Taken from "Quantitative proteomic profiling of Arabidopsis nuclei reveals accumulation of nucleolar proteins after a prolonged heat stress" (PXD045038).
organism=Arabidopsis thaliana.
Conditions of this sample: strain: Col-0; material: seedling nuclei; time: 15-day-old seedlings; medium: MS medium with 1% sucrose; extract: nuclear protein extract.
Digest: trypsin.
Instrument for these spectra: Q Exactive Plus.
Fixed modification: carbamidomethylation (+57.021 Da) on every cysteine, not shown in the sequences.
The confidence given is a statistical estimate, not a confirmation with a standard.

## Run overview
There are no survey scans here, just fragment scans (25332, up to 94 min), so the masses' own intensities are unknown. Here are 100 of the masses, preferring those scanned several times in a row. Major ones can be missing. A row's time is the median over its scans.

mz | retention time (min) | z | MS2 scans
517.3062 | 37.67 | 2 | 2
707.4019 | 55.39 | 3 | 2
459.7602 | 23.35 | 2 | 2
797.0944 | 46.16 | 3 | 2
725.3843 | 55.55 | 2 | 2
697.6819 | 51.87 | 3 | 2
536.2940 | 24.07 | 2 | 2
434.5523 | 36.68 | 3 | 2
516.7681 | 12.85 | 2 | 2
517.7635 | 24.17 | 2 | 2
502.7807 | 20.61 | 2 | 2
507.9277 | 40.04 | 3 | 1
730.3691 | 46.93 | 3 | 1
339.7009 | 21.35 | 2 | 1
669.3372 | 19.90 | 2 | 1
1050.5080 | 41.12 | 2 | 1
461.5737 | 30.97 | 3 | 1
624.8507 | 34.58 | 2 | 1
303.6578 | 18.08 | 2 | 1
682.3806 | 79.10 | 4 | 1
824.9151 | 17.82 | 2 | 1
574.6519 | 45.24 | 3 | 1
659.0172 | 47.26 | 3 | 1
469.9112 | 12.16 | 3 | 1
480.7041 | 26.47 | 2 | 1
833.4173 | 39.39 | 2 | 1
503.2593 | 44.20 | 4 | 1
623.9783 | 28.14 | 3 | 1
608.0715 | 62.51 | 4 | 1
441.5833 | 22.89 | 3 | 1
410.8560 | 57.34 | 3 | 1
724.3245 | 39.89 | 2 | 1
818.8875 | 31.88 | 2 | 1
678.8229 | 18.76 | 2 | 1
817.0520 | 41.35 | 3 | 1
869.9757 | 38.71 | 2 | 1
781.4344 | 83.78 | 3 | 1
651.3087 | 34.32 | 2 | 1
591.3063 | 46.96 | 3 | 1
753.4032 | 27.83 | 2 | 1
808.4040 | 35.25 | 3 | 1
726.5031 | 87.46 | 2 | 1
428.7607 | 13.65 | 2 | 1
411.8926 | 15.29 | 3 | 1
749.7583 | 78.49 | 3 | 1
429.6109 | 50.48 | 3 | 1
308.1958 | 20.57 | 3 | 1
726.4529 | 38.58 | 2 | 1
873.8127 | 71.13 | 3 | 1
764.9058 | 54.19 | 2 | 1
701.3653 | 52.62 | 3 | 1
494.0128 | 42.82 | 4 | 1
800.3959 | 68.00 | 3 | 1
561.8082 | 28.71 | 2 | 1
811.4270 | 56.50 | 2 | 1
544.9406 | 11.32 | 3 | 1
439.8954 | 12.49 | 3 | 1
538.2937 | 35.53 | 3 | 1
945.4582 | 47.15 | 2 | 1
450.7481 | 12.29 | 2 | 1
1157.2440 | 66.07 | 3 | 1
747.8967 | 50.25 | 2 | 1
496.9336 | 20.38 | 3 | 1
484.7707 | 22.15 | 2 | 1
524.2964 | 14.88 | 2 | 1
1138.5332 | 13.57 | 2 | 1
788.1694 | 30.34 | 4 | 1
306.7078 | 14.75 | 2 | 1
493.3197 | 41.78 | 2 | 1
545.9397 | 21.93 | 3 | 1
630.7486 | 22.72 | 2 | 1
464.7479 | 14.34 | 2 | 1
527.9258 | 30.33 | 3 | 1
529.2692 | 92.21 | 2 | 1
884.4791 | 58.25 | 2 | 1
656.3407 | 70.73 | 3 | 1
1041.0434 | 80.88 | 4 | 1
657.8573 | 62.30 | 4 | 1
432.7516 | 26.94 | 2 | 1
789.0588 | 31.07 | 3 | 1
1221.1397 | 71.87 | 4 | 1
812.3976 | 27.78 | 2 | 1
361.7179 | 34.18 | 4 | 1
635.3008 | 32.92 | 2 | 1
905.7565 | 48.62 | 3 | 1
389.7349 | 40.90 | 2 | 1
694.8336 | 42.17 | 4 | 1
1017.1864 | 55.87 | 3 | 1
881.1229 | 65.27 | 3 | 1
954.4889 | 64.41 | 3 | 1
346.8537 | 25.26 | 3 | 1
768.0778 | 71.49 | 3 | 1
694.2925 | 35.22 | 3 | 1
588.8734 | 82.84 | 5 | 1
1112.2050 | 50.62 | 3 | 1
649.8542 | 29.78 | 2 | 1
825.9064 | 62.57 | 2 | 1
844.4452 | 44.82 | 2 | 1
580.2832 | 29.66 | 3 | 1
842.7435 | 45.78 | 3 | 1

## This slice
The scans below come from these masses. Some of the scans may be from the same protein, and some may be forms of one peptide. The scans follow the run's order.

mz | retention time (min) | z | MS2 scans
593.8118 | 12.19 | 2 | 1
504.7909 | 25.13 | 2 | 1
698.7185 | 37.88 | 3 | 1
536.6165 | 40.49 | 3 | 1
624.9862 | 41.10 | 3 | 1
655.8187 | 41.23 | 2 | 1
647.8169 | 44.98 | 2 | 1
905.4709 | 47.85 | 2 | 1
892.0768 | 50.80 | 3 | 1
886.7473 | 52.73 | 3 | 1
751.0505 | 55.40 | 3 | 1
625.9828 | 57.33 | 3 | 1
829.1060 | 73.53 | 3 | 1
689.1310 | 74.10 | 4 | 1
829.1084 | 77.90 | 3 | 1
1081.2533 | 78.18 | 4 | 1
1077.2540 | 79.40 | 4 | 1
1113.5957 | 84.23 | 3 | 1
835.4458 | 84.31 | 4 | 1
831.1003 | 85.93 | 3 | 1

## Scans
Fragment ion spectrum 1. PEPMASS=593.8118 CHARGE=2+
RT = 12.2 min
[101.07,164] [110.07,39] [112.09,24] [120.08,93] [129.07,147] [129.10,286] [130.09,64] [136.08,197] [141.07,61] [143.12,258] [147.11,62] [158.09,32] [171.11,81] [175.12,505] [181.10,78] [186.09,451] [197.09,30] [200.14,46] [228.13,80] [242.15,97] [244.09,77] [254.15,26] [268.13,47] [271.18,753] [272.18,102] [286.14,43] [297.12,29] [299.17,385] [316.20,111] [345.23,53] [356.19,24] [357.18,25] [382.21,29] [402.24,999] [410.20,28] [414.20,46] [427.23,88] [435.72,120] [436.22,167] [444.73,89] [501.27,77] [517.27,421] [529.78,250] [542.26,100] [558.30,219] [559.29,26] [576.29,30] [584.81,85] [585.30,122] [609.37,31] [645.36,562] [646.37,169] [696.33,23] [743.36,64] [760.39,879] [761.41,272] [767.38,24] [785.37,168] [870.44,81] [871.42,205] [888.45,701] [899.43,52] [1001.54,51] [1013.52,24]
Fragment matches:
175.12 → y1+ +R
345.23 → y3+ +GI
402.24 → y4+ +G
517.27 → y5+ +D
645.36 → y6+ +K
760.39 → y7+ +D
888.45 → y8+ +Q
444.73 → y8++
1001.54 → y9+ +L
501.27 → y9++
529.78 → y10++ +G
558.30 → y11++ +G
129.07 → b2+ +AG
186.09 → b3+ +G
299.17 → b4+ +L
427.23 → b5+ +Q
542.26 → b6+ +D
785.37 → b8+ +KD
899.43 → b10+ +GG
271.18 → y2-NH3+
743.36 → y7-NH3+
870.44 → y8-H2O+
871.42 → y8-NH3+
435.72 → y8-H2O++
436.22 → y8-NH3++
410.20 → b5-NH3+
767.38 → b8-H2O+
101.07 → a2+
158.09 → a3+
584.81 → parent-H2O++
585.30 → parent-NH3++
143.12 → internal GL-CO
171.11 → internal GL
228.13 → internal GGL
242.15 → internal LQ
244.09 → internal QD
356.19 → internal GGLQ
357.18 → internal LQD
414.20 → internal GLQD
112.09 → R-NH3 immonium
Assignment: AGGLQDKDGGIR - near certain

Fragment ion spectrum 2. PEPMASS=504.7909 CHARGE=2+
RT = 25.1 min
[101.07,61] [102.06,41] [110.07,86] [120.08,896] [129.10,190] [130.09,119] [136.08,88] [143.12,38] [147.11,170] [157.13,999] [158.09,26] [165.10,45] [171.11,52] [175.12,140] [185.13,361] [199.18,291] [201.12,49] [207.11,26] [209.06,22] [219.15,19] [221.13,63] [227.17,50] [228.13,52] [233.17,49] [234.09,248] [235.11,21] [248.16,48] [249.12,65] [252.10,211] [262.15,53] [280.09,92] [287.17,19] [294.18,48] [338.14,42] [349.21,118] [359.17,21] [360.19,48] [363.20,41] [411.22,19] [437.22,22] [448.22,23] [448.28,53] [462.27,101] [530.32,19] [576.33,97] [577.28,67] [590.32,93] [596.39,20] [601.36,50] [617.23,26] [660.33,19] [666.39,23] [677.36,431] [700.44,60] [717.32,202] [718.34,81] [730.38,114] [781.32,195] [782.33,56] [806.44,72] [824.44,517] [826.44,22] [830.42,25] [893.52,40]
Fragment matches:
147.11 → y1+ +K
248.16 → y2+ +T
349.21 → y3+ +T
448.28 → y4+ +V
576.33 → y5+ +Q
824.44 → y7+ +FT
185.13 → b2+ +AL
129.10 → y1-H2O+
130.09 → y1-NH3+
806.44 → y7-H2O+
157.13 → a2+
201.12 → internal VT
221.13 → internal FT-CO
228.13 → internal QV
249.12 → internal FT
101.07 → Q immonium
120.08 → F immonium
Assignment: ALFTQVTTK - near certain

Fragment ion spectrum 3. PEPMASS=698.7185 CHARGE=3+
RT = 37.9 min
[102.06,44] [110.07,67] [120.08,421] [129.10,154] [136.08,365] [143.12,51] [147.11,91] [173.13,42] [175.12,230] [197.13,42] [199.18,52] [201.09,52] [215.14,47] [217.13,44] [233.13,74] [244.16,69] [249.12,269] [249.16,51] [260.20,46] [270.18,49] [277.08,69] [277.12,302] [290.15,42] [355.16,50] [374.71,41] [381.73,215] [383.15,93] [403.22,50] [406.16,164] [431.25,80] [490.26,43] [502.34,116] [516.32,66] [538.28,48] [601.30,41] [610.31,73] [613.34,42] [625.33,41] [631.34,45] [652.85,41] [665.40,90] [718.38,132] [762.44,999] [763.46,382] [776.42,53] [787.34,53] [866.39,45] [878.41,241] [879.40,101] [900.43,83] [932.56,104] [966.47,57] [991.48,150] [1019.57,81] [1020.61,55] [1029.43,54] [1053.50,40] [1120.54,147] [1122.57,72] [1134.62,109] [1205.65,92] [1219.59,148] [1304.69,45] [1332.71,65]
Fragment matches:
175.12 → y1+ +R
502.34 → y4+ +TII
665.40 → y5+ +Y
762.44 → y6+ +P
381.73 → y6++
932.56 → y8+ +GI
1019.57 → y9+ +S
1134.62 → y10+ +D
1205.65 → y11+ +A
613.34 → b5+
776.42 → b6+ +Y
538.28 → b9++ +LAD
1219.59 → b11+ +SG
610.31 → b11++
1332.71 → b12+ +I
601.30 → b11-H2O++
102.06 → E immonium
136.08 → Y immonium
Assignment: RKAEQYLADSGIPYTIIR - near certain

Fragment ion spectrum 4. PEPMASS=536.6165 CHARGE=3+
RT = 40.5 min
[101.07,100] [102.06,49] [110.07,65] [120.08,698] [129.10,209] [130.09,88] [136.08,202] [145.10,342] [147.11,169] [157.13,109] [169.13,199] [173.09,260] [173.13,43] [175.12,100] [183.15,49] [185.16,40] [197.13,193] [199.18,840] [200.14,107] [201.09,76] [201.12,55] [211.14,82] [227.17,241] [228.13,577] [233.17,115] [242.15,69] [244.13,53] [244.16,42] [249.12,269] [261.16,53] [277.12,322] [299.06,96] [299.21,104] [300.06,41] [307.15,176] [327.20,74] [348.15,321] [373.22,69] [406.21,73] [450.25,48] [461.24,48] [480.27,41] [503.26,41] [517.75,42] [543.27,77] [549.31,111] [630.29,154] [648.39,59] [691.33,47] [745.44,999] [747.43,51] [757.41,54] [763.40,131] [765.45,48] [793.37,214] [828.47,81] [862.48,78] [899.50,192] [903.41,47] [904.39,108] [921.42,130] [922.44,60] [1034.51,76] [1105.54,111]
Fragment matches:
147.11 → y1+ +K
307.15 → y2+ +C
406.21 → y3+ +V
543.27 → y4+ +H
630.29 → y5+ +S
793.37 → y6+ +Y
921.42 → y7+ +Q
1034.51 → y8+ +L
517.75 → y8++
1105.54 → y9+ +A
691.33 → y11++ +FE
227.17 → b2+ +LL
129.10 → y1-H2O+
130.09 → y1-NH3+
903.41 → y7-H2O+
904.39 → y7-NH3+
199.18 → a2+
348.15 → internal FEA
461.24 → internal LFEA
101.07 → Q immonium
102.06 → E immonium
110.07 → H immonium
120.08 → F immonium
136.08 → Y immonium
Assignment: LLFEALQYSHVCK - near certain
Probably mixed in: GGIVPVVFQR/2 at m/z 536.32, with y1+ 175.12, b3+ 228.13, b4+ 327.20, y3+ 450.25, y4+ 549.31

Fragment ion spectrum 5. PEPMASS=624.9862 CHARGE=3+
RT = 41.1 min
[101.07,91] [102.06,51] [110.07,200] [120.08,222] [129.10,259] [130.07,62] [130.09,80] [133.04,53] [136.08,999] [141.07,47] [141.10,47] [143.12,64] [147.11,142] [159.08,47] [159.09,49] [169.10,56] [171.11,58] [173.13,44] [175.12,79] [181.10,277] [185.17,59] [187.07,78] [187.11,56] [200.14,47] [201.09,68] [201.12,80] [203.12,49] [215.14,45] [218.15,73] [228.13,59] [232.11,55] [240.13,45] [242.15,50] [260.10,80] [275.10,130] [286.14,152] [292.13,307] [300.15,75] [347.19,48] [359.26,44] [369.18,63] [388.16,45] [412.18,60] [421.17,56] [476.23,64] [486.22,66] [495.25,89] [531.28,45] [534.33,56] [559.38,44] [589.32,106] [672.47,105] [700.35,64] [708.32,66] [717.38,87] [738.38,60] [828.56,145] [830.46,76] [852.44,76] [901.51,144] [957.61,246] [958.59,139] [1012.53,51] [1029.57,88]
Fragment matches:
147.11 → y1+ +K
218.15 → y2+ +A
347.19 → y3+ +E
476.23 → y4+ +E
589.32 → y5+ +L
717.38 → y6+ +Q
830.46 → y7+ +L
901.51 → y8+ +A
1029.57 → y9+ +Q
187.07 → b2+ +AD
286.14 → b3+ +V
486.22 → b5+ +AE
129.10 → y1-H2O+
130.09 → y1-NH3+
200.14 → y2-H2O+
201.12 → y2-NH3+
700.35 → y6-NH3+
1012.53 → y9-NH3+
159.08 → a2+
300.15 → internal VAE
388.16 → internal CVQ
101.07 → Q immonium
102.06 → E immonium
133.04 → C(cam) immonium
Assignment: ADVAEVCVQALQLEEAK - near certain

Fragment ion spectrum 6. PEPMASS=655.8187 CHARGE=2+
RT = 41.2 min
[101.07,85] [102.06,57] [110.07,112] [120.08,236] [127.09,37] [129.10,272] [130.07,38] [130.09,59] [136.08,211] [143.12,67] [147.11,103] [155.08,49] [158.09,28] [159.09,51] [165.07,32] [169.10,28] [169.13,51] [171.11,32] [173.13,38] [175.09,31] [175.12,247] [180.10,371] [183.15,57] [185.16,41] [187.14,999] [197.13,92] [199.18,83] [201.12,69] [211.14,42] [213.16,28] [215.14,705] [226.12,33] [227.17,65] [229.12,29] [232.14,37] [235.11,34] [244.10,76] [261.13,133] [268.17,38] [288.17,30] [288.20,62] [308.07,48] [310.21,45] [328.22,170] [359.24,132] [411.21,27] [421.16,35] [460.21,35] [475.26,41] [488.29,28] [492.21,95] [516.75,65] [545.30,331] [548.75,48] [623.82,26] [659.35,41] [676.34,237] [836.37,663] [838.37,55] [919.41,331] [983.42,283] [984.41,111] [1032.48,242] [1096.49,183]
Fragment matches:
175.12 → y1+ +R
288.20 → y2+ +L
359.24 → y3+ +A
488.29 → y4+ +E
545.30 → y5+ +G
676.34 → y6+ +M
836.37 → y7+ +C
983.42 → y8+ +M(+15.99)
492.21 → y8++
1096.49 → y9+ +L
548.75 → y9++
215.14 → b2+ +TL
328.22 → b3+ +L
475.26 → b4+ +M(+15.99)
158.09 → y1-NH3+
919.41 → y8-CH4SO+
460.21 → y8-CH4SO++
516.75 → y9-CH4SO++
197.13 → b2-H2O+
310.21 → b3-H2O+
187.14 → a2+
623.82 → parent-CH4SO++
199.18 → internal LL-CO
227.17 → internal LL
261.13 → internal LM(+15.99)
308.07 → internal M(+15.99)C
421.16 → internal LM(+15.99)C
102.06 → E immonium
Assignment: TLLM(+15.99)CMGEALR - near certain

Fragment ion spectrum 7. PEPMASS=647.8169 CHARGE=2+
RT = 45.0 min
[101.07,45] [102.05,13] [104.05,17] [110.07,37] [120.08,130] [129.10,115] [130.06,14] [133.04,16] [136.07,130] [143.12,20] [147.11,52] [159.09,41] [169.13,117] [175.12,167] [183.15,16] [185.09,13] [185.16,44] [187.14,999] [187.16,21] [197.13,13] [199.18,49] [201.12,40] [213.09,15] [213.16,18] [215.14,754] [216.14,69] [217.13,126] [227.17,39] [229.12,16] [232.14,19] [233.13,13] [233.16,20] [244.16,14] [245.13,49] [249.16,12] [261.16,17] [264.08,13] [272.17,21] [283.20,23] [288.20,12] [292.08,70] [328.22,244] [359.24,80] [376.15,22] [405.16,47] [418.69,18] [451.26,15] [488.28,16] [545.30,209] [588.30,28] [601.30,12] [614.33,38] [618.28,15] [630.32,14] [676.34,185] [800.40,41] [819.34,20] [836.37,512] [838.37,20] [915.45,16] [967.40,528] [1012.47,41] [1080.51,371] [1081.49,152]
Against scan 6, this peptide measures about 16.00 Da lighter. Shared peaks include scan 6's b3+, y1+, y2+, y3+, y4+, y5+, y6+ and y7+. Moved by the same mass: scan 6's y8+ to 967.40, y9+ to 1080.51.
Fragment matches:
175.12 → y1+ +R
288.20 → y2+ +L
359.24 → y3+ +A
488.28 → y4+ +E
545.30 → y5+ +G
676.34 → y6+ +M
836.37 → y7+ +C
418.69 → y7++
967.40 → y8+ +M
1080.51 → y9+ +L
215.14 → b2+ +TL
328.22 → b3+ +L
819.34 → y7-NH3+
588.30 → y10-H2O++
197.13 → b2-H2O+
187.14 → a2+
199.18 → internal LL-CO
217.13 → internal LM-CO
227.17 → internal LL
245.13 → internal LM
264.08 → internal MC-CO
292.08 → internal MC
405.16 → internal LMC
102.05 → E immonium
104.05 → M immonium
133.04 → C(cam) immonium
Assignment: TLLMCMGEALR - near certain

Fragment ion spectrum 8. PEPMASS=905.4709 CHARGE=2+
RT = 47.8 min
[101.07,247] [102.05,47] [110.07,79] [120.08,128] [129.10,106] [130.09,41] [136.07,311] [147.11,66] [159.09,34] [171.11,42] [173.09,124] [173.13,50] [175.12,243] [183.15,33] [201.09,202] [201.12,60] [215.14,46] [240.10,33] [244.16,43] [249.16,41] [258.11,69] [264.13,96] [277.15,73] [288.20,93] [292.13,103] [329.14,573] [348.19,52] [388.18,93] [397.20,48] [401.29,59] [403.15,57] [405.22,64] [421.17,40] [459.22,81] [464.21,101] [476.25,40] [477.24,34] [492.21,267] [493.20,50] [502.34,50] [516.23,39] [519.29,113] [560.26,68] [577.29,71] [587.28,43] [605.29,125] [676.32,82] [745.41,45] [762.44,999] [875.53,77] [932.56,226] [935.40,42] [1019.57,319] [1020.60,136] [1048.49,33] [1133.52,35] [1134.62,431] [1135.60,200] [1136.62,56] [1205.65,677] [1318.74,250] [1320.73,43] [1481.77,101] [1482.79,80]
Compared with scan 3, the neutral mass is about 284.21 Da lighter. The peaks in common include that scan's y1+, y4+, y6+, y8+, y9+, y10+ and y11+. Shifted by that mass: that scan's b6+ to 492.21 (b4+ here), b11+ to 935.40 (b9+ here), b12+ to 1048.49 (b10+ here).
Fragment matches:
175.12 → y1+ +R
288.20 → y2+ +I
401.29 → y3+ +I
502.34 → y4+ +T
762.44 → y6+ +PY
875.53 → y7+ +I
932.56 → y8+ +G
1019.57 → y9+ +S
1134.62 → y10+ +D
1205.65 → y11+ +A
1318.74 → y12+ +L
201.09 → b2+ +AE
329.14 → b3+ +Q
492.21 → b4+ +Y
605.29 → b5+ +L
676.32 → b6+ +A
935.40 → b9+ +DSG
1048.49 → b10+ +I
745.41 → y6-NH3+
587.28 → b5-H2O+
173.09 → a2+
464.21 → a4+
171.11 → internal GI
240.10 → internal EQ-H2O
249.16 → internal YL-CO
258.11 → internal EQ
264.13 → internal QY-CO
277.15 → internal YL
292.13 → internal QY
476.25 → internal QYLA
101.07 → Q immonium
102.05 → E immonium
136.07 → Y immonium
Assignment: AEQYLADSGIPYTIIR - near certain

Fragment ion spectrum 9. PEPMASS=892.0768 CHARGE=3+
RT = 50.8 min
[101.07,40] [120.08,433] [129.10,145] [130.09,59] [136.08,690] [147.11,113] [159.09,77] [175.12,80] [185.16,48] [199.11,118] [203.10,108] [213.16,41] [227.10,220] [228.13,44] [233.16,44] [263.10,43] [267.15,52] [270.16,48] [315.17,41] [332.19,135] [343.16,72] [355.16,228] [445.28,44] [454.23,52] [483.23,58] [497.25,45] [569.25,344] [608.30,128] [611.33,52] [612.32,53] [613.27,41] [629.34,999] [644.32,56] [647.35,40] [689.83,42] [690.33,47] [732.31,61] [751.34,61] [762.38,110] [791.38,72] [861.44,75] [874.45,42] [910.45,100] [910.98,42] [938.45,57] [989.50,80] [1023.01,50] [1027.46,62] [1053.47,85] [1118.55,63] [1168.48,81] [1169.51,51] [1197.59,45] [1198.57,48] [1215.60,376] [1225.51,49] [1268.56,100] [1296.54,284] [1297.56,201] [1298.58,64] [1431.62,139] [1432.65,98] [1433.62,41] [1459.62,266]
Fragment matches:
147.11 → y1+ +K
332.19 → y3+ +GQ
445.28 → y4+ +I
647.35 → y5+ +W(+15.99)
762.38 → y6+ +D
861.44 → y7+ +V
989.50 → y8+ +Q
1118.55 → y9+ +E
1215.60 → y10+ +P
608.30 → y10++
689.83 → y11++ +Y
497.25 → b5+
644.32 → b6+ +F
791.38 → b7+ +F
938.45 → b8+ +F
1053.47 → b9+ +D
1225.51 → b11+ +DG
613.27 → b11++
1459.62 → b13+ +AY
129.10 → y1-H2O+
130.09 → y1-NH3+
315.17 → y3-NH3+
1197.59 → y10-H2O+
1198.57 → y10-NH3+
1432.65 → y12-NH3+
910.45 → a8+
1431.62 → a13+
199.11 → internal PE-CO
227.10 → internal PE
228.13 → internal QV
263.10 → internal FD
343.16 → internal QVD
355.16 → internal PEQ
454.23 → internal PEQV
569.25 → internal PEQVD
101.07 → Q immonium
120.08 → F immonium
136.08 → Y immonium
159.09 → W immonium
690.33 → y11++ isotope
Assignment: GGRPEFFFDDGAYPEQVDW(+15.99)IGQK - very likely

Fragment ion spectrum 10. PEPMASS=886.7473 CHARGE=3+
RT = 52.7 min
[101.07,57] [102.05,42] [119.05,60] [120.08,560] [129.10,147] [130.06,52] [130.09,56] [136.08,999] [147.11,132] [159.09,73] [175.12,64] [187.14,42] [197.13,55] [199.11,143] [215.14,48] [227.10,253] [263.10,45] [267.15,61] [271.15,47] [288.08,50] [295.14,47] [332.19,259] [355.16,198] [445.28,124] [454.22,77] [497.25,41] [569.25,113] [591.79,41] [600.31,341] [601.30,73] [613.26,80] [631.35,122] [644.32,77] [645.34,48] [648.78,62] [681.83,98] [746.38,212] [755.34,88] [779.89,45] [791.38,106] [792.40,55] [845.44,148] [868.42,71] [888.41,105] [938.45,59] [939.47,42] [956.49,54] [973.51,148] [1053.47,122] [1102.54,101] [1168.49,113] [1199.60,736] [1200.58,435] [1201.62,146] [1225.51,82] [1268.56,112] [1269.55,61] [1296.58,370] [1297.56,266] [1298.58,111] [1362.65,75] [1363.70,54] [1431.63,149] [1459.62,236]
Compared with scan 9, the neutral mass is about 15.99 Da lighter. Recurring here: that scan's b8+, b9+, b11+, b11++, b13+, y1+, y3+ and y4+. Moved by the same mass: that scan's y5+ to 631.35, y6+ to 746.38, y7+ to 845.44, y8+ to 973.51, y9+ to 1102.54.
Fragment matches:
147.11 → y1+ +K
332.19 → y3+ +GQ
445.28 → y4+ +I
631.35 → y5+ +W
746.38 → y6+ +D
845.44 → y7+ +V
973.51 → y8+ +Q
1102.54 → y9+ +E
1199.60 → y10+ +P
600.31 → y10++
1362.65 → y11+ +Y
681.83 → y11++
271.15 → b3+ +GGR
497.25 → b5+ +PE
644.32 → b6+ +F
791.38 → b7+ +F
938.45 → b8+ +F
1053.47 → b9+ +D
1168.49 → b10+ +D
1225.51 → b11+ +G
613.26 → b11++
1296.58 → b12+ +A
648.78 → b12++
1459.62 → b13+ +Y
129.10 → y1-H2O+
130.09 → y1-NH3+
956.49 → y8-NH3+
591.79 → y10-NH3++
1268.56 → a12+
1431.63 → a13+
199.11 → internal PE-CO
227.10 → internal PE
263.10 → internal FD
267.15 → internal FF-CO
288.08 → internal DDG
295.14 → internal FF
355.16 → internal PEQ
454.22 → internal PEQV
569.25 → internal PEQVD
101.07 → Q immonium
102.05 → E immonium
120.08 → F immonium
136.08 → Y immonium
159.09 → W immonium
Assignment: GGRPEFFFDDGAYPEQVDWIGQK - near certain

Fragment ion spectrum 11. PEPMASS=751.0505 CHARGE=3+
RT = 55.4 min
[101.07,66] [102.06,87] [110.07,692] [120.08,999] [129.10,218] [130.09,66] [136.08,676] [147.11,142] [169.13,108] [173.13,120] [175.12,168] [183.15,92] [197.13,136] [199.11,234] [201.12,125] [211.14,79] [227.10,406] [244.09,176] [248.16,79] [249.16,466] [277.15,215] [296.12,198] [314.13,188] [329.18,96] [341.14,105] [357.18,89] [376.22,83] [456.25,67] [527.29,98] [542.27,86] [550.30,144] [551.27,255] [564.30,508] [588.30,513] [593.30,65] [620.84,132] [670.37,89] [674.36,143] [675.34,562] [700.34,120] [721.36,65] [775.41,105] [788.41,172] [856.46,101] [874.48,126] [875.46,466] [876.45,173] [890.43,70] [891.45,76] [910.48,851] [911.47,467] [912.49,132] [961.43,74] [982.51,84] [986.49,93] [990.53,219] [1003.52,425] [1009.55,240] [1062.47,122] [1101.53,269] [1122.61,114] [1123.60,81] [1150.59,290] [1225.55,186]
Fragment matches:
147.11 → y1+ +K
248.16 → y2+ +T
376.22 → y3+ +Q
588.30 → y5+ +PD
675.34 → y6+ +S
788.41 → y7+ +L
875.46 → y8+ +S
1101.53 → y10+ +PE
551.27 → y10++
277.15 → b2+ +LY
527.29 → b4+ +IH
674.36 → b5+ +F
775.41 → b6+ +T
874.48 → b7+ +V
1003.52 → b8+ +E
1150.59 → b9+ +F
129.10 → y1-H2O+
130.09 → y1-NH3+
986.49 → y9-H2O+
542.27 → y10-H2O++
856.46 → b7-H2O+
249.16 → a2+
173.13 → internal TV-CO
199.11 → internal PE-CO
201.12 → internal TV
227.10 → internal PE
244.09 → internal DQ
296.12 → internal PES-H2O
314.13 → internal PES
341.14 → internal PDQ
101.07 → Q immonium
102.06 → E immonium
110.07 → H immonium
120.08 → F immonium
136.08 → Y immonium
Assignment: LYIHFTVEFPESLSPDQTK - near certain

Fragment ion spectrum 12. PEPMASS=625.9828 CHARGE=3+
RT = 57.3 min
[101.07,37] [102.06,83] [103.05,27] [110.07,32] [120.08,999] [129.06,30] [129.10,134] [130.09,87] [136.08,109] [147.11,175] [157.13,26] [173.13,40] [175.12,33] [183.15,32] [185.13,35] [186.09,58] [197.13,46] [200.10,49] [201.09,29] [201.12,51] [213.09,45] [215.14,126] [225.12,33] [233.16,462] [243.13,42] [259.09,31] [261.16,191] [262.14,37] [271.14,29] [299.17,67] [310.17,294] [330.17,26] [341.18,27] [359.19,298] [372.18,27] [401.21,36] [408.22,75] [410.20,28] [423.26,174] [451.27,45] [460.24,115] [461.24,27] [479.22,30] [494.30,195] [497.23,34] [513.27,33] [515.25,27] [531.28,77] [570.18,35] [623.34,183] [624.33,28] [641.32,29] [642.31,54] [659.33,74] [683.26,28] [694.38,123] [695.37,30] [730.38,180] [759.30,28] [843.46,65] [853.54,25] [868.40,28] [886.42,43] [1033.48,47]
Fragment matches:
147.11 → y1+ +K
262.14 → y2+ +D
359.19 → y3+ +P
460.24 → y4+ +T
531.28 → y5+ +A
659.33 → y6+ +Q
330.17 → y6++
730.38 → y7+ +A
843.46 → y8+ +L
243.13 → b2+ +EI
515.25 → b5+ +GQS
886.42 → b8+ +LEE
1033.48 → b9+ +F
129.10 → y1-H2O+
130.09 → y1-NH3+
341.18 → y3-H2O+
513.27 → y5-H2O+
641.32 → y6-H2O+
642.31 → y6-NH3+
225.12 → b2-H2O+
410.20 → b4-H2O+
497.23 → b5-H2O+
868.40 → b8-H2O+
102.06 → a1+
215.14 → a2+
157.13 → internal LA-CO
173.13 → internal SL-CO
185.13 → internal LA
186.09 → internal GQ
200.10 → internal AQ
201.12 → internal SL
213.09 → internal PD
233.16 → internal FL-CO
259.09 → internal EE
261.16 → internal FL
271.14 → internal AQA
299.17 → internal IGQ
461.24 → internal EFLA
101.07 → Q immonium
120.08 → F immonium
Assignment: EIGQSLEEFLAQATPDK - near certain

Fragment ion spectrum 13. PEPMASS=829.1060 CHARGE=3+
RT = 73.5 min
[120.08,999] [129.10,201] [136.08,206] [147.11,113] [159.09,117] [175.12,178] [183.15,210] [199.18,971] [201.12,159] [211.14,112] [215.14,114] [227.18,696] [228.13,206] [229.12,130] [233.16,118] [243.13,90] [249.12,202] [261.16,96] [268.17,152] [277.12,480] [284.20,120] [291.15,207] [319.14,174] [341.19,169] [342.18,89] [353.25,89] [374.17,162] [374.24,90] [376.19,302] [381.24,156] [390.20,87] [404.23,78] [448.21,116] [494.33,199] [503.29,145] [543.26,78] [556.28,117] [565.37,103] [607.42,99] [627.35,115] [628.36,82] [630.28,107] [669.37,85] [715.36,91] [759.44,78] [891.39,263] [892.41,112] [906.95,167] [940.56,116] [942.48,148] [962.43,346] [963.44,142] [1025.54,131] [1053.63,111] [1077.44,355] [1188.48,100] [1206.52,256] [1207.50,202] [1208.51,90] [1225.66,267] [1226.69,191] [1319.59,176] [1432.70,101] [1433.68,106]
Fragment matches:
147.11 → y1+ +K
341.19 → y3+ +GH
543.26 → y5+ +SD
630.28 → y6+ +S
891.39 → y9+ +GGF
962.43 → y10+ +A
1077.44 → y11+ +N(+0.98)
1206.52 → y12+ +E
1319.59 → y13+ +I
1432.70 → y14+ +L
906.95 → y18++
942.48 → y19++ +A
227.18 → b2+ +LL
374.24 → b3+ +F
503.29 → b4+ +E
940.56 → b9+
1053.63 → b10+ +L
129.10 → y1-H2O+
1188.48 → y12-H2O+
199.18 → a2+
183.15 → internal PL-CO
201.12 → internal EV-CO
211.14 → internal PL
215.14 → internal IE-CO
229.12 → internal EV
233.16 → internal LF-CO
243.13 → internal IE
249.12 → internal FE-CO
261.16 → internal LF
268.17 → internal VAP
277.12 → internal FE
284.20 → internal LGL
376.19 → internal FEV
390.20 → internal LFE
607.42 → internal PLGLLI
120.08 → F immonium
Assignment: LLFEVAPLGLLIEN(+0.98)AGGFSSDGHK - near certain

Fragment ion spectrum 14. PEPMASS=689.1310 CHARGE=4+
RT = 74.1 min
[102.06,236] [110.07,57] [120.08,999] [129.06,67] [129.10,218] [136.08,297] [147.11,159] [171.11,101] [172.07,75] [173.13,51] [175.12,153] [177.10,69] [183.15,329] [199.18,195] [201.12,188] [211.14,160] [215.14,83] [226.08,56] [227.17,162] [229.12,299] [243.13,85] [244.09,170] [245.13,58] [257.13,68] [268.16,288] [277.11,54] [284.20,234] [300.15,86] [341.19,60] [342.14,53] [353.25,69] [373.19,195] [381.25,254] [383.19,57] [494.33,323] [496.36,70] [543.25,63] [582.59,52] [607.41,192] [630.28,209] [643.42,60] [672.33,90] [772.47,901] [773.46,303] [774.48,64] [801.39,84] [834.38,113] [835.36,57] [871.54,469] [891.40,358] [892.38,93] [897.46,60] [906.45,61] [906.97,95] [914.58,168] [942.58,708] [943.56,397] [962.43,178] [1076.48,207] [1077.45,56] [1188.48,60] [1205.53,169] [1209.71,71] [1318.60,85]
Relative to scan 13, this peptide measures about 268.20 Da heavier. Shared peaks include scan 13's y1+, y3+, y5+, y6+, y9+ and y10+.
Fragment matches:
147.11 → y1+ +K
341.19 → y3+ +GH
543.25 → y5+ +SD
630.28 → y6+ +S
834.38 → y8+ +GF
891.40 → y9+ +G
962.43 → y10+ +A
1076.48 → y11+ +N
1205.53 → y12+ +E
1318.60 → y13+ +I
801.39 → y16++ +GLL
906.45 → y18++ +PL
496.36 → b4+
643.42 → b5+ +F
772.47 → b6+ +E
871.54 → b7+ +V
942.58 → b8+ +A
129.10 → y1-H2O+
1188.48 → y12-NH3+
897.46 → y18-H2O++
914.58 → a8+
129.06 → internal AG
171.11 → internal VA
183.15 → internal PL-CO
199.18 → internal LL-CO
201.12 → internal EV-CO
211.14 → internal PL
215.14 → internal IE-CO
226.08 → internal EN-H2O
227.17 → internal LL
229.12 → internal EV
243.13 → internal IE
244.09 → internal EN
268.16 → internal VAP
284.20 → internal LGL
300.15 → internal EVA
381.25 → internal VAPL
494.33 → internal PLGLL
607.41 → internal PLGLLI
102.06 → E immonium
110.07 → H immonium
120.08 → F immonium
Assignment: LRLLFEVAPLGLLIENAGGFSSDGHK - near certain

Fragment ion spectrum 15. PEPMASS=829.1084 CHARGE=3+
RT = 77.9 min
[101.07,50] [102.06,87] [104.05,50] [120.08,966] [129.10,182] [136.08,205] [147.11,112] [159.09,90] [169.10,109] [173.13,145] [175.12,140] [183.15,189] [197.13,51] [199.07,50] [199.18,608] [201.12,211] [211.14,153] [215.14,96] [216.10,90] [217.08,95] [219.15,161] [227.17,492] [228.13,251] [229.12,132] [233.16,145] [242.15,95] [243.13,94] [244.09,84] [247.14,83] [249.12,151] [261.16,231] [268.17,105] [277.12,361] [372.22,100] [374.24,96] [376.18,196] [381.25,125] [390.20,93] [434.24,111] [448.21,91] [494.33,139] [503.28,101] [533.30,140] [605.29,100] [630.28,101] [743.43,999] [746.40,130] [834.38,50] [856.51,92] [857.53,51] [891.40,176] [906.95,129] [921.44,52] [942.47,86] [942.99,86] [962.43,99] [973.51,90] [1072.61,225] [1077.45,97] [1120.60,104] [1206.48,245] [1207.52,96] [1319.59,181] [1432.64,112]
The same precursor as scan 13, but 4 min later. Shared peaks include that scan's y1+, y6+, y9+, y10+, y11+, y13+, y18++ and y19++.
Fragment matches:
147.11 → y1+ +K
630.28 → y6+
834.38 → y8+ +GF
891.40 → y9+ +G
962.43 → y10+ +A
1077.45 → y11+ +N(+0.98)
1206.48 → y12+ +E
1319.59 → y13+ +I
1432.64 → y14+ +L
906.95 → y18++
942.47 → y19++ +A
227.17 → b2+ +LL
374.24 → b3+ +F
503.28 → b4+ +E
129.10 → y1-H2O+
199.18 → a2+
244.09 → internal N(+0.98)AG
268.17 → internal VAP
376.18 → internal FEV
381.25 → internal VAPL
390.20 → internal LFE
494.33 → internal PLGLL
102.06 → E immonium
120.08 → F immonium
Assignment: LLFEVAPLGLLIEN(+0.98)AGGFSSDGHK - near certain

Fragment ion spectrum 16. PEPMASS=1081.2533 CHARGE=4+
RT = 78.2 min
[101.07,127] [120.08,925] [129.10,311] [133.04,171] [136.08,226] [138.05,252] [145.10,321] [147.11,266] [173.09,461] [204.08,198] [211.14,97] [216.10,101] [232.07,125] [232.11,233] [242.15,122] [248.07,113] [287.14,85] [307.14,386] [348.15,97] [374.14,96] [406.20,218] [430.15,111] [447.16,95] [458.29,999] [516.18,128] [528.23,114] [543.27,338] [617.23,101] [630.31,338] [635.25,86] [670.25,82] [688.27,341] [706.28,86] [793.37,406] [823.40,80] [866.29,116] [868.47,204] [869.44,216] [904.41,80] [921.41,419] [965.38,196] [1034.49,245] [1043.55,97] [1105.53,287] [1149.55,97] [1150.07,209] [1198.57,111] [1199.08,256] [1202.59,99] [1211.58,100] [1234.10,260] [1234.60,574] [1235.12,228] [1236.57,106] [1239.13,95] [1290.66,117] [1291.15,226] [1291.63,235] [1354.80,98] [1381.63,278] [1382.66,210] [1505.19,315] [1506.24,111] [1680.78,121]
Compared with scan 4, the neutral mass is about 2714.16 Da heavier. Recurring here: scan 4's y2+, y3+, y4+, y5+, y6+, y7+, y8+ and y9+.
Fragment matches:
147.11 → y1+ +K
307.14 → y2+ +C
406.20 → y3+ +V
543.27 → y4+ +H
630.31 → y5+ +S
793.37 → y6+ +Y
921.41 → y7+ +Q
1034.49 → y8+ +L
1105.53 → y9+ +A
1234.60 → y10+ +E
1381.63 → y11+ +F
868.47 → y14++ +KLL
1198.57 → y20++
1234.10 → y21++ +A
1290.66 → y22++ +L
173.09 → b2+ +TA
635.25 → b7+
706.28 → b8+ +A
866.29 → b9+ +C
965.38 → b10+ +V
129.10 → y1-H2O+
904.41 → y7-NH3+
516.18 → b6-H2O+
617.23 → b7-H2O+
688.27 → b8-H2O+
145.10 → a2+
216.10 → internal GGT
232.07 → internal AC
242.15 → internal QL
248.07 → internal SC
348.15 → internal FEA
374.14 → internal CVN
430.15 → internal GDEQ
101.07 → Q immonium
120.08 → F immonium
133.04 → C(cam) immonium
136.08 → Y immonium
1199.08 → y20++ isotope
Assignment: TASCGGTACVNSFGDEQLAVDM(+15.99)LADKLLFEALQYSHVCK - very likely

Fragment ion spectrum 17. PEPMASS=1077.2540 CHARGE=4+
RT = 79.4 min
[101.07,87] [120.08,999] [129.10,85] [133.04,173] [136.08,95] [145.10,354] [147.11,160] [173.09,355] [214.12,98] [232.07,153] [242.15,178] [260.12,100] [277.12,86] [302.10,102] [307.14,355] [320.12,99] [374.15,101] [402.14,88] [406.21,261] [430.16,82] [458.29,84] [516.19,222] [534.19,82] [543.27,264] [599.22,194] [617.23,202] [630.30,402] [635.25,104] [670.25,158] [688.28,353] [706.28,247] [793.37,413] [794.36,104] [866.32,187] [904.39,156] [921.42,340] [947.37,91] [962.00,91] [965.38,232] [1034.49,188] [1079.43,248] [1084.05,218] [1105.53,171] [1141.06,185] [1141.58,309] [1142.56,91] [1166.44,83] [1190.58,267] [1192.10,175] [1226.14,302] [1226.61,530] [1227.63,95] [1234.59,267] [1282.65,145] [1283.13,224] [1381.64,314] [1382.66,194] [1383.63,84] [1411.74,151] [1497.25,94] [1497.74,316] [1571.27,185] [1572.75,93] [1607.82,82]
Against scan 16, the neutral mass is about 16.00 Da lighter. Shared peaks include that scan's y4+, y5+, y6+, y7+, y8+, y9+, y10+ and y11+. Shifted by that mass, divided by the ion's charge: scan 16's y20++ to 1190.58, y22++ to 1282.65.
Fragment matches:
147.11 → y1+ +K
307.14 → y2+ +C
406.21 → y3+ +V
543.27 → y4+ +H
630.30 → y5+ +S
793.37 → y6+ +Y
921.42 → y7+ +Q
1034.49 → y8+ +L
1105.53 → y9+ +A
1234.59 → y10+ +E
1381.64 → y11+ +F
1607.82 → y13+ +LL
1141.06 → y19++
1190.58 → y20++ +V
1226.14 → y21++ +A
1282.65 → y22++ +L
1497.25 → y26++
173.09 → b2+ +TA
260.12 → b3+ +S
534.19 → b6+ +CGG
635.25 → b7+ +T
706.28 → b8+ +A
866.32 → b9+ +C
965.38 → b10+ +V
1079.43 → b11+ +N
1166.44 → b12+ +S
129.10 → y1-H2O+
904.39 → y7-NH3+
402.14 → b4-H2O+
516.19 → b6-H2O+
617.23 → b7-H2O+
688.28 → b8-H2O+
947.37 → b10-H2O+
145.10 → a2+
214.12 → internal VN
232.07 → internal AC
242.15 → internal QL
277.12 → internal FE
302.10 → internal GDE
320.12 → internal FGD
374.15 → internal CVN
430.16 → internal GDEQ
101.07 → Q immonium
120.08 → F immonium
133.04 → C(cam) immonium
136.08 → Y immonium
1497.74 → y26++ isotope
Assignment: TASCGGTACVNSFGDEQLAVDMLADKLLFEALQYSHVCK - near certain

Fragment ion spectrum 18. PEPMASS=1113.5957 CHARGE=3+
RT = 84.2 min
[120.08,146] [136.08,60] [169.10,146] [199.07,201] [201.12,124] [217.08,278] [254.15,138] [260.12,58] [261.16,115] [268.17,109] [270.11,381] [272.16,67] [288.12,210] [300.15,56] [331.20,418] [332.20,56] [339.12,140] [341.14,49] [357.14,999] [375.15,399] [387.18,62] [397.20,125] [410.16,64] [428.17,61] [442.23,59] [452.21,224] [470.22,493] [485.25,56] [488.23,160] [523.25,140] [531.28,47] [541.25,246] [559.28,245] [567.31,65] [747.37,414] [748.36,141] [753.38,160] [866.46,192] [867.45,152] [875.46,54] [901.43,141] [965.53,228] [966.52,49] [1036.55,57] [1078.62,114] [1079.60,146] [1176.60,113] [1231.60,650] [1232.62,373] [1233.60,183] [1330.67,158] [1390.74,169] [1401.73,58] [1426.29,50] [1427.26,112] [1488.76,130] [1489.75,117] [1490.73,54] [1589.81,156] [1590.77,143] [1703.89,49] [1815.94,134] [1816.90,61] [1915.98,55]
Fragment matches:
331.20 → y3+ +PSK
747.37 → y7+
875.46 → y8+ +K
1231.60 → y11+ +PQM
1330.67 → y12+ +V
1401.73 → y13+ +A
1488.76 → y14+ +S
1589.81 → y15+ +T
1815.94 → y17+ +IL
1390.74 → y27++
1426.29 → y28++ +A
217.08 → b2+ +DT
288.12 → b3+ +A
375.15 → b4+ +S
488.23 → b5+ +I
559.28 → b6+ +A
199.07 → b2-H2O+
270.11 → b3-H2O+
357.14 → b4-H2O+
470.22 → b5-H2O+
541.25 → b6-H2O+
260.12 → a3+
531.28 → a6+
169.10 → internal AP
201.12 → internal SI
254.15 → internal ASI-H2O
268.17 → internal PAV
272.16 → internal ASI
300.15 → internal AVE
485.25 → internal PQMK
567.31 → internal PAVEGI
120.08 → F immonium
Assignment: DTASIAPAVEGIDALVILTSAVPQMKPGFDPSK - very likely

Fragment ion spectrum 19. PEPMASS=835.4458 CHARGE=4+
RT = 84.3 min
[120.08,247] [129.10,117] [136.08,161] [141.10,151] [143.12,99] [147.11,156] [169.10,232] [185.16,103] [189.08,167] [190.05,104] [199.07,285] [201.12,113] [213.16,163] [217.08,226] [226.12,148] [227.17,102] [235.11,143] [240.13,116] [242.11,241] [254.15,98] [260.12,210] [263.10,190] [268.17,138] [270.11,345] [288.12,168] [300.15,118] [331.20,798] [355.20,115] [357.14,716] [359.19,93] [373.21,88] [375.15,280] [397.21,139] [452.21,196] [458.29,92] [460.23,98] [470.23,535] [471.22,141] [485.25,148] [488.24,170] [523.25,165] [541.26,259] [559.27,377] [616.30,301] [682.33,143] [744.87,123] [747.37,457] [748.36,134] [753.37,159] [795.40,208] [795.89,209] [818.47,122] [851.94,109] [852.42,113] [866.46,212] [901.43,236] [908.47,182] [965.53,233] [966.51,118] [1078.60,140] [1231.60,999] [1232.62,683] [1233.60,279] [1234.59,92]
Same neutral mass as scan 18, in a different charge state and at about the same time. Shared peaks include scan 18's b2+, b3+, b4+, b5+, b6+, y3+, y7+ and y11+.
Fragment matches:
147.11 → y1+ +K
331.20 → y3+ +PS
747.37 → y7+
1231.60 → y11+
616.30 → y11++
744.87 → y14++ +SAV
795.40 → y15++ +T
851.94 → y16++ +L
908.47 → y17++ +I
217.08 → b2+ +DT
288.12 → b3+ +A
375.15 → b4+ +S
488.24 → b5+ +I
559.27 → b6+ +A
129.10 → y1-H2O+
199.07 → b2-H2O+
270.11 → b3-H2O+
357.14 → b4-H2O+
470.23 → b5-H2O+
541.26 → b6-H2O+
189.08 → a2+
260.12 → a3+
141.10 → internal AP-CO
169.10 → internal AP
185.16 → internal LV-CO
201.12 → internal SI
213.16 → internal LV
226.12 → internal PQ
227.17 → internal IL
235.11 → internal FD-CO
240.13 → internal APA
263.10 → internal FD
268.17 → internal PAV
300.15 → internal AVE
355.20 → internal SAVP
359.19 → internal TSAV
373.21 → internal TASI
397.21 → internal PAVE
485.25 → internal PQMK
120.08 → F immonium
Assignment: DTASIAPAVEGIDALVILTSAVPQMKPGFDPSK - very likely

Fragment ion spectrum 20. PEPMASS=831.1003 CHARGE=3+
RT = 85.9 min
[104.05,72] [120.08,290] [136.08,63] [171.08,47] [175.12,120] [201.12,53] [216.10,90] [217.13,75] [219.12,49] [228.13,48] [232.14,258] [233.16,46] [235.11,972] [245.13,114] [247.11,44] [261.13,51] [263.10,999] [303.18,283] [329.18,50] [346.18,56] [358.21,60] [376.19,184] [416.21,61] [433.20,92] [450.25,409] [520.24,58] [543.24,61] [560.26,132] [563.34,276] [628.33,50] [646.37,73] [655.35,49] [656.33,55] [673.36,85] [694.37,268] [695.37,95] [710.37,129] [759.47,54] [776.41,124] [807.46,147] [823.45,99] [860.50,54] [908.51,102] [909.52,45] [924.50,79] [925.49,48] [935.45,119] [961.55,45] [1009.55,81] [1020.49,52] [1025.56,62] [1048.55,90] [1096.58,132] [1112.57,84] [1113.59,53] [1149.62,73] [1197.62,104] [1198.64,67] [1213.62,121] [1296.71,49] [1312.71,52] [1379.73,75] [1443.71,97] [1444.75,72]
Fragment matches:
175.12 → y1+ +R
232.14 → y2+ +G
303.18 → y3+ +A
450.25 → y4+ +F
563.34 → y5+ +L
694.37 → y6+ +M
807.46 → y7+ +L
908.51 → y8+ +T
1009.55 → y9+ +T
1096.58 → y10+ +S
1197.62 → y11+ +T
1296.71 → y12+ +V
1443.71 → y13+ +M(+15.99)
263.10 → b2+ +DF
376.19 → b3+ +I
433.20 → b4+ +G
520.24 → b5+ +S
935.45 → b9+
1379.73 → y13-CH4SO+
235.11 → a2+
201.12 → internal VT
216.10 → internal TN
219.12 → internal M(+15.99)V-CO
228.13 → internal NL
247.11 → internal M(+15.99)V
261.13 → internal IM(+15.99)
329.18 → internal TNL
416.21 → internal STNL
104.05 → M immonium
120.08 → F immonium
Assignment: DFIGSSTNLIM(+15.99)VTSTTLMLFAGR - very likely; alternatively DFIGSSTNLIMVTSTTLM(+15.99)LFAGR - long shot
Localization is not certain.

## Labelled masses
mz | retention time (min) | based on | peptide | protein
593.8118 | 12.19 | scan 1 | AGGLQDKDGGIR | At2g37660
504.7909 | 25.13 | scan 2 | ALFTQVTTK | At2g37660
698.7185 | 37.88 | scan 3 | RKAEQYLADSGIPYTIIR | At2g37660
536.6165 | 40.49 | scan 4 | LLFEALQYSHVCK | At3g55800
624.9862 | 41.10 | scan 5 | ADVAEVCVQALQLEEAK | At2g37660
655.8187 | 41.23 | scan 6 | TLLM(+15.99)CMGEALR | At3g55800
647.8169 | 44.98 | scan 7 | TLLMCMGEALR | At3g55800
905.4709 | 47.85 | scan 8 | AEQYLADSGIPYTIIR | At2g37660
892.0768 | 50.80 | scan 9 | GGRPEFFFDDGAYPEQVDW(+15.99)IGQK | At2g37660
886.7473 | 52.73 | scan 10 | GGRPEFFFDDGAYPEQVDWIGQK | At2g37660
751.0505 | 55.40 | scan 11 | LYIHFTVEFPESLSPDQTK | ATJ2
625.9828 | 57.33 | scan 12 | EIGQSLEEFLAQATPDK | At3g55800
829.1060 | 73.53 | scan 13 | LLFEVAPLGLLIEN(+0.98)AGGFSSDGHK | At3g55800
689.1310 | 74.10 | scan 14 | LRLLFEVAPLGLLIENAGGFSSDGHK | At3g55800
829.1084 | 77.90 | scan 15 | LLFEVAPLGLLIEN(+0.98)AGGFSSDGHK | At3g55800
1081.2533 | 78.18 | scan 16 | TASCGGTACVNSFGDEQLAVDM(+15.99)LADKLLFEALQYSHVCK | At3g55800
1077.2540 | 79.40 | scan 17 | TASCGGTACVNSFGDEQLAVDMLADKLLFEALQYSHVCK | At3g55800
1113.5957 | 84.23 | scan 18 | DTASIAPAVEGIDALVILTSAVPQMKPGFDPSK | At2g37660
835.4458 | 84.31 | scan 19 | DTASIAPAVEGIDALVILTSAVPQMKPGFDPSK | At2g37660
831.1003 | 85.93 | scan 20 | DFIGSSTNLIM(+15.99)VTSTTLMLFAGR (site uncertain) | PSAK

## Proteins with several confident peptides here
- Scans 1, 2, 3, 5, 8, 9, 10, 18 and 19: 7 peptides of Uncharacterized protein At2g37660, chloroplastic (At2g37660, O80934). These scans cover residues 131-186, 228-257, 278-294 and 316-324 of its 325 residues.
- Scans 4, 6, 7, 12, 13, 14, 15, 16 and 17: 6 peptides of Sedoheptulose-1,7-bisphosphatase, chloroplastic (At3g55800, P46283). These scans cover residues 75-91, 95-105, 113-151 and 322-347 of its 393 residues.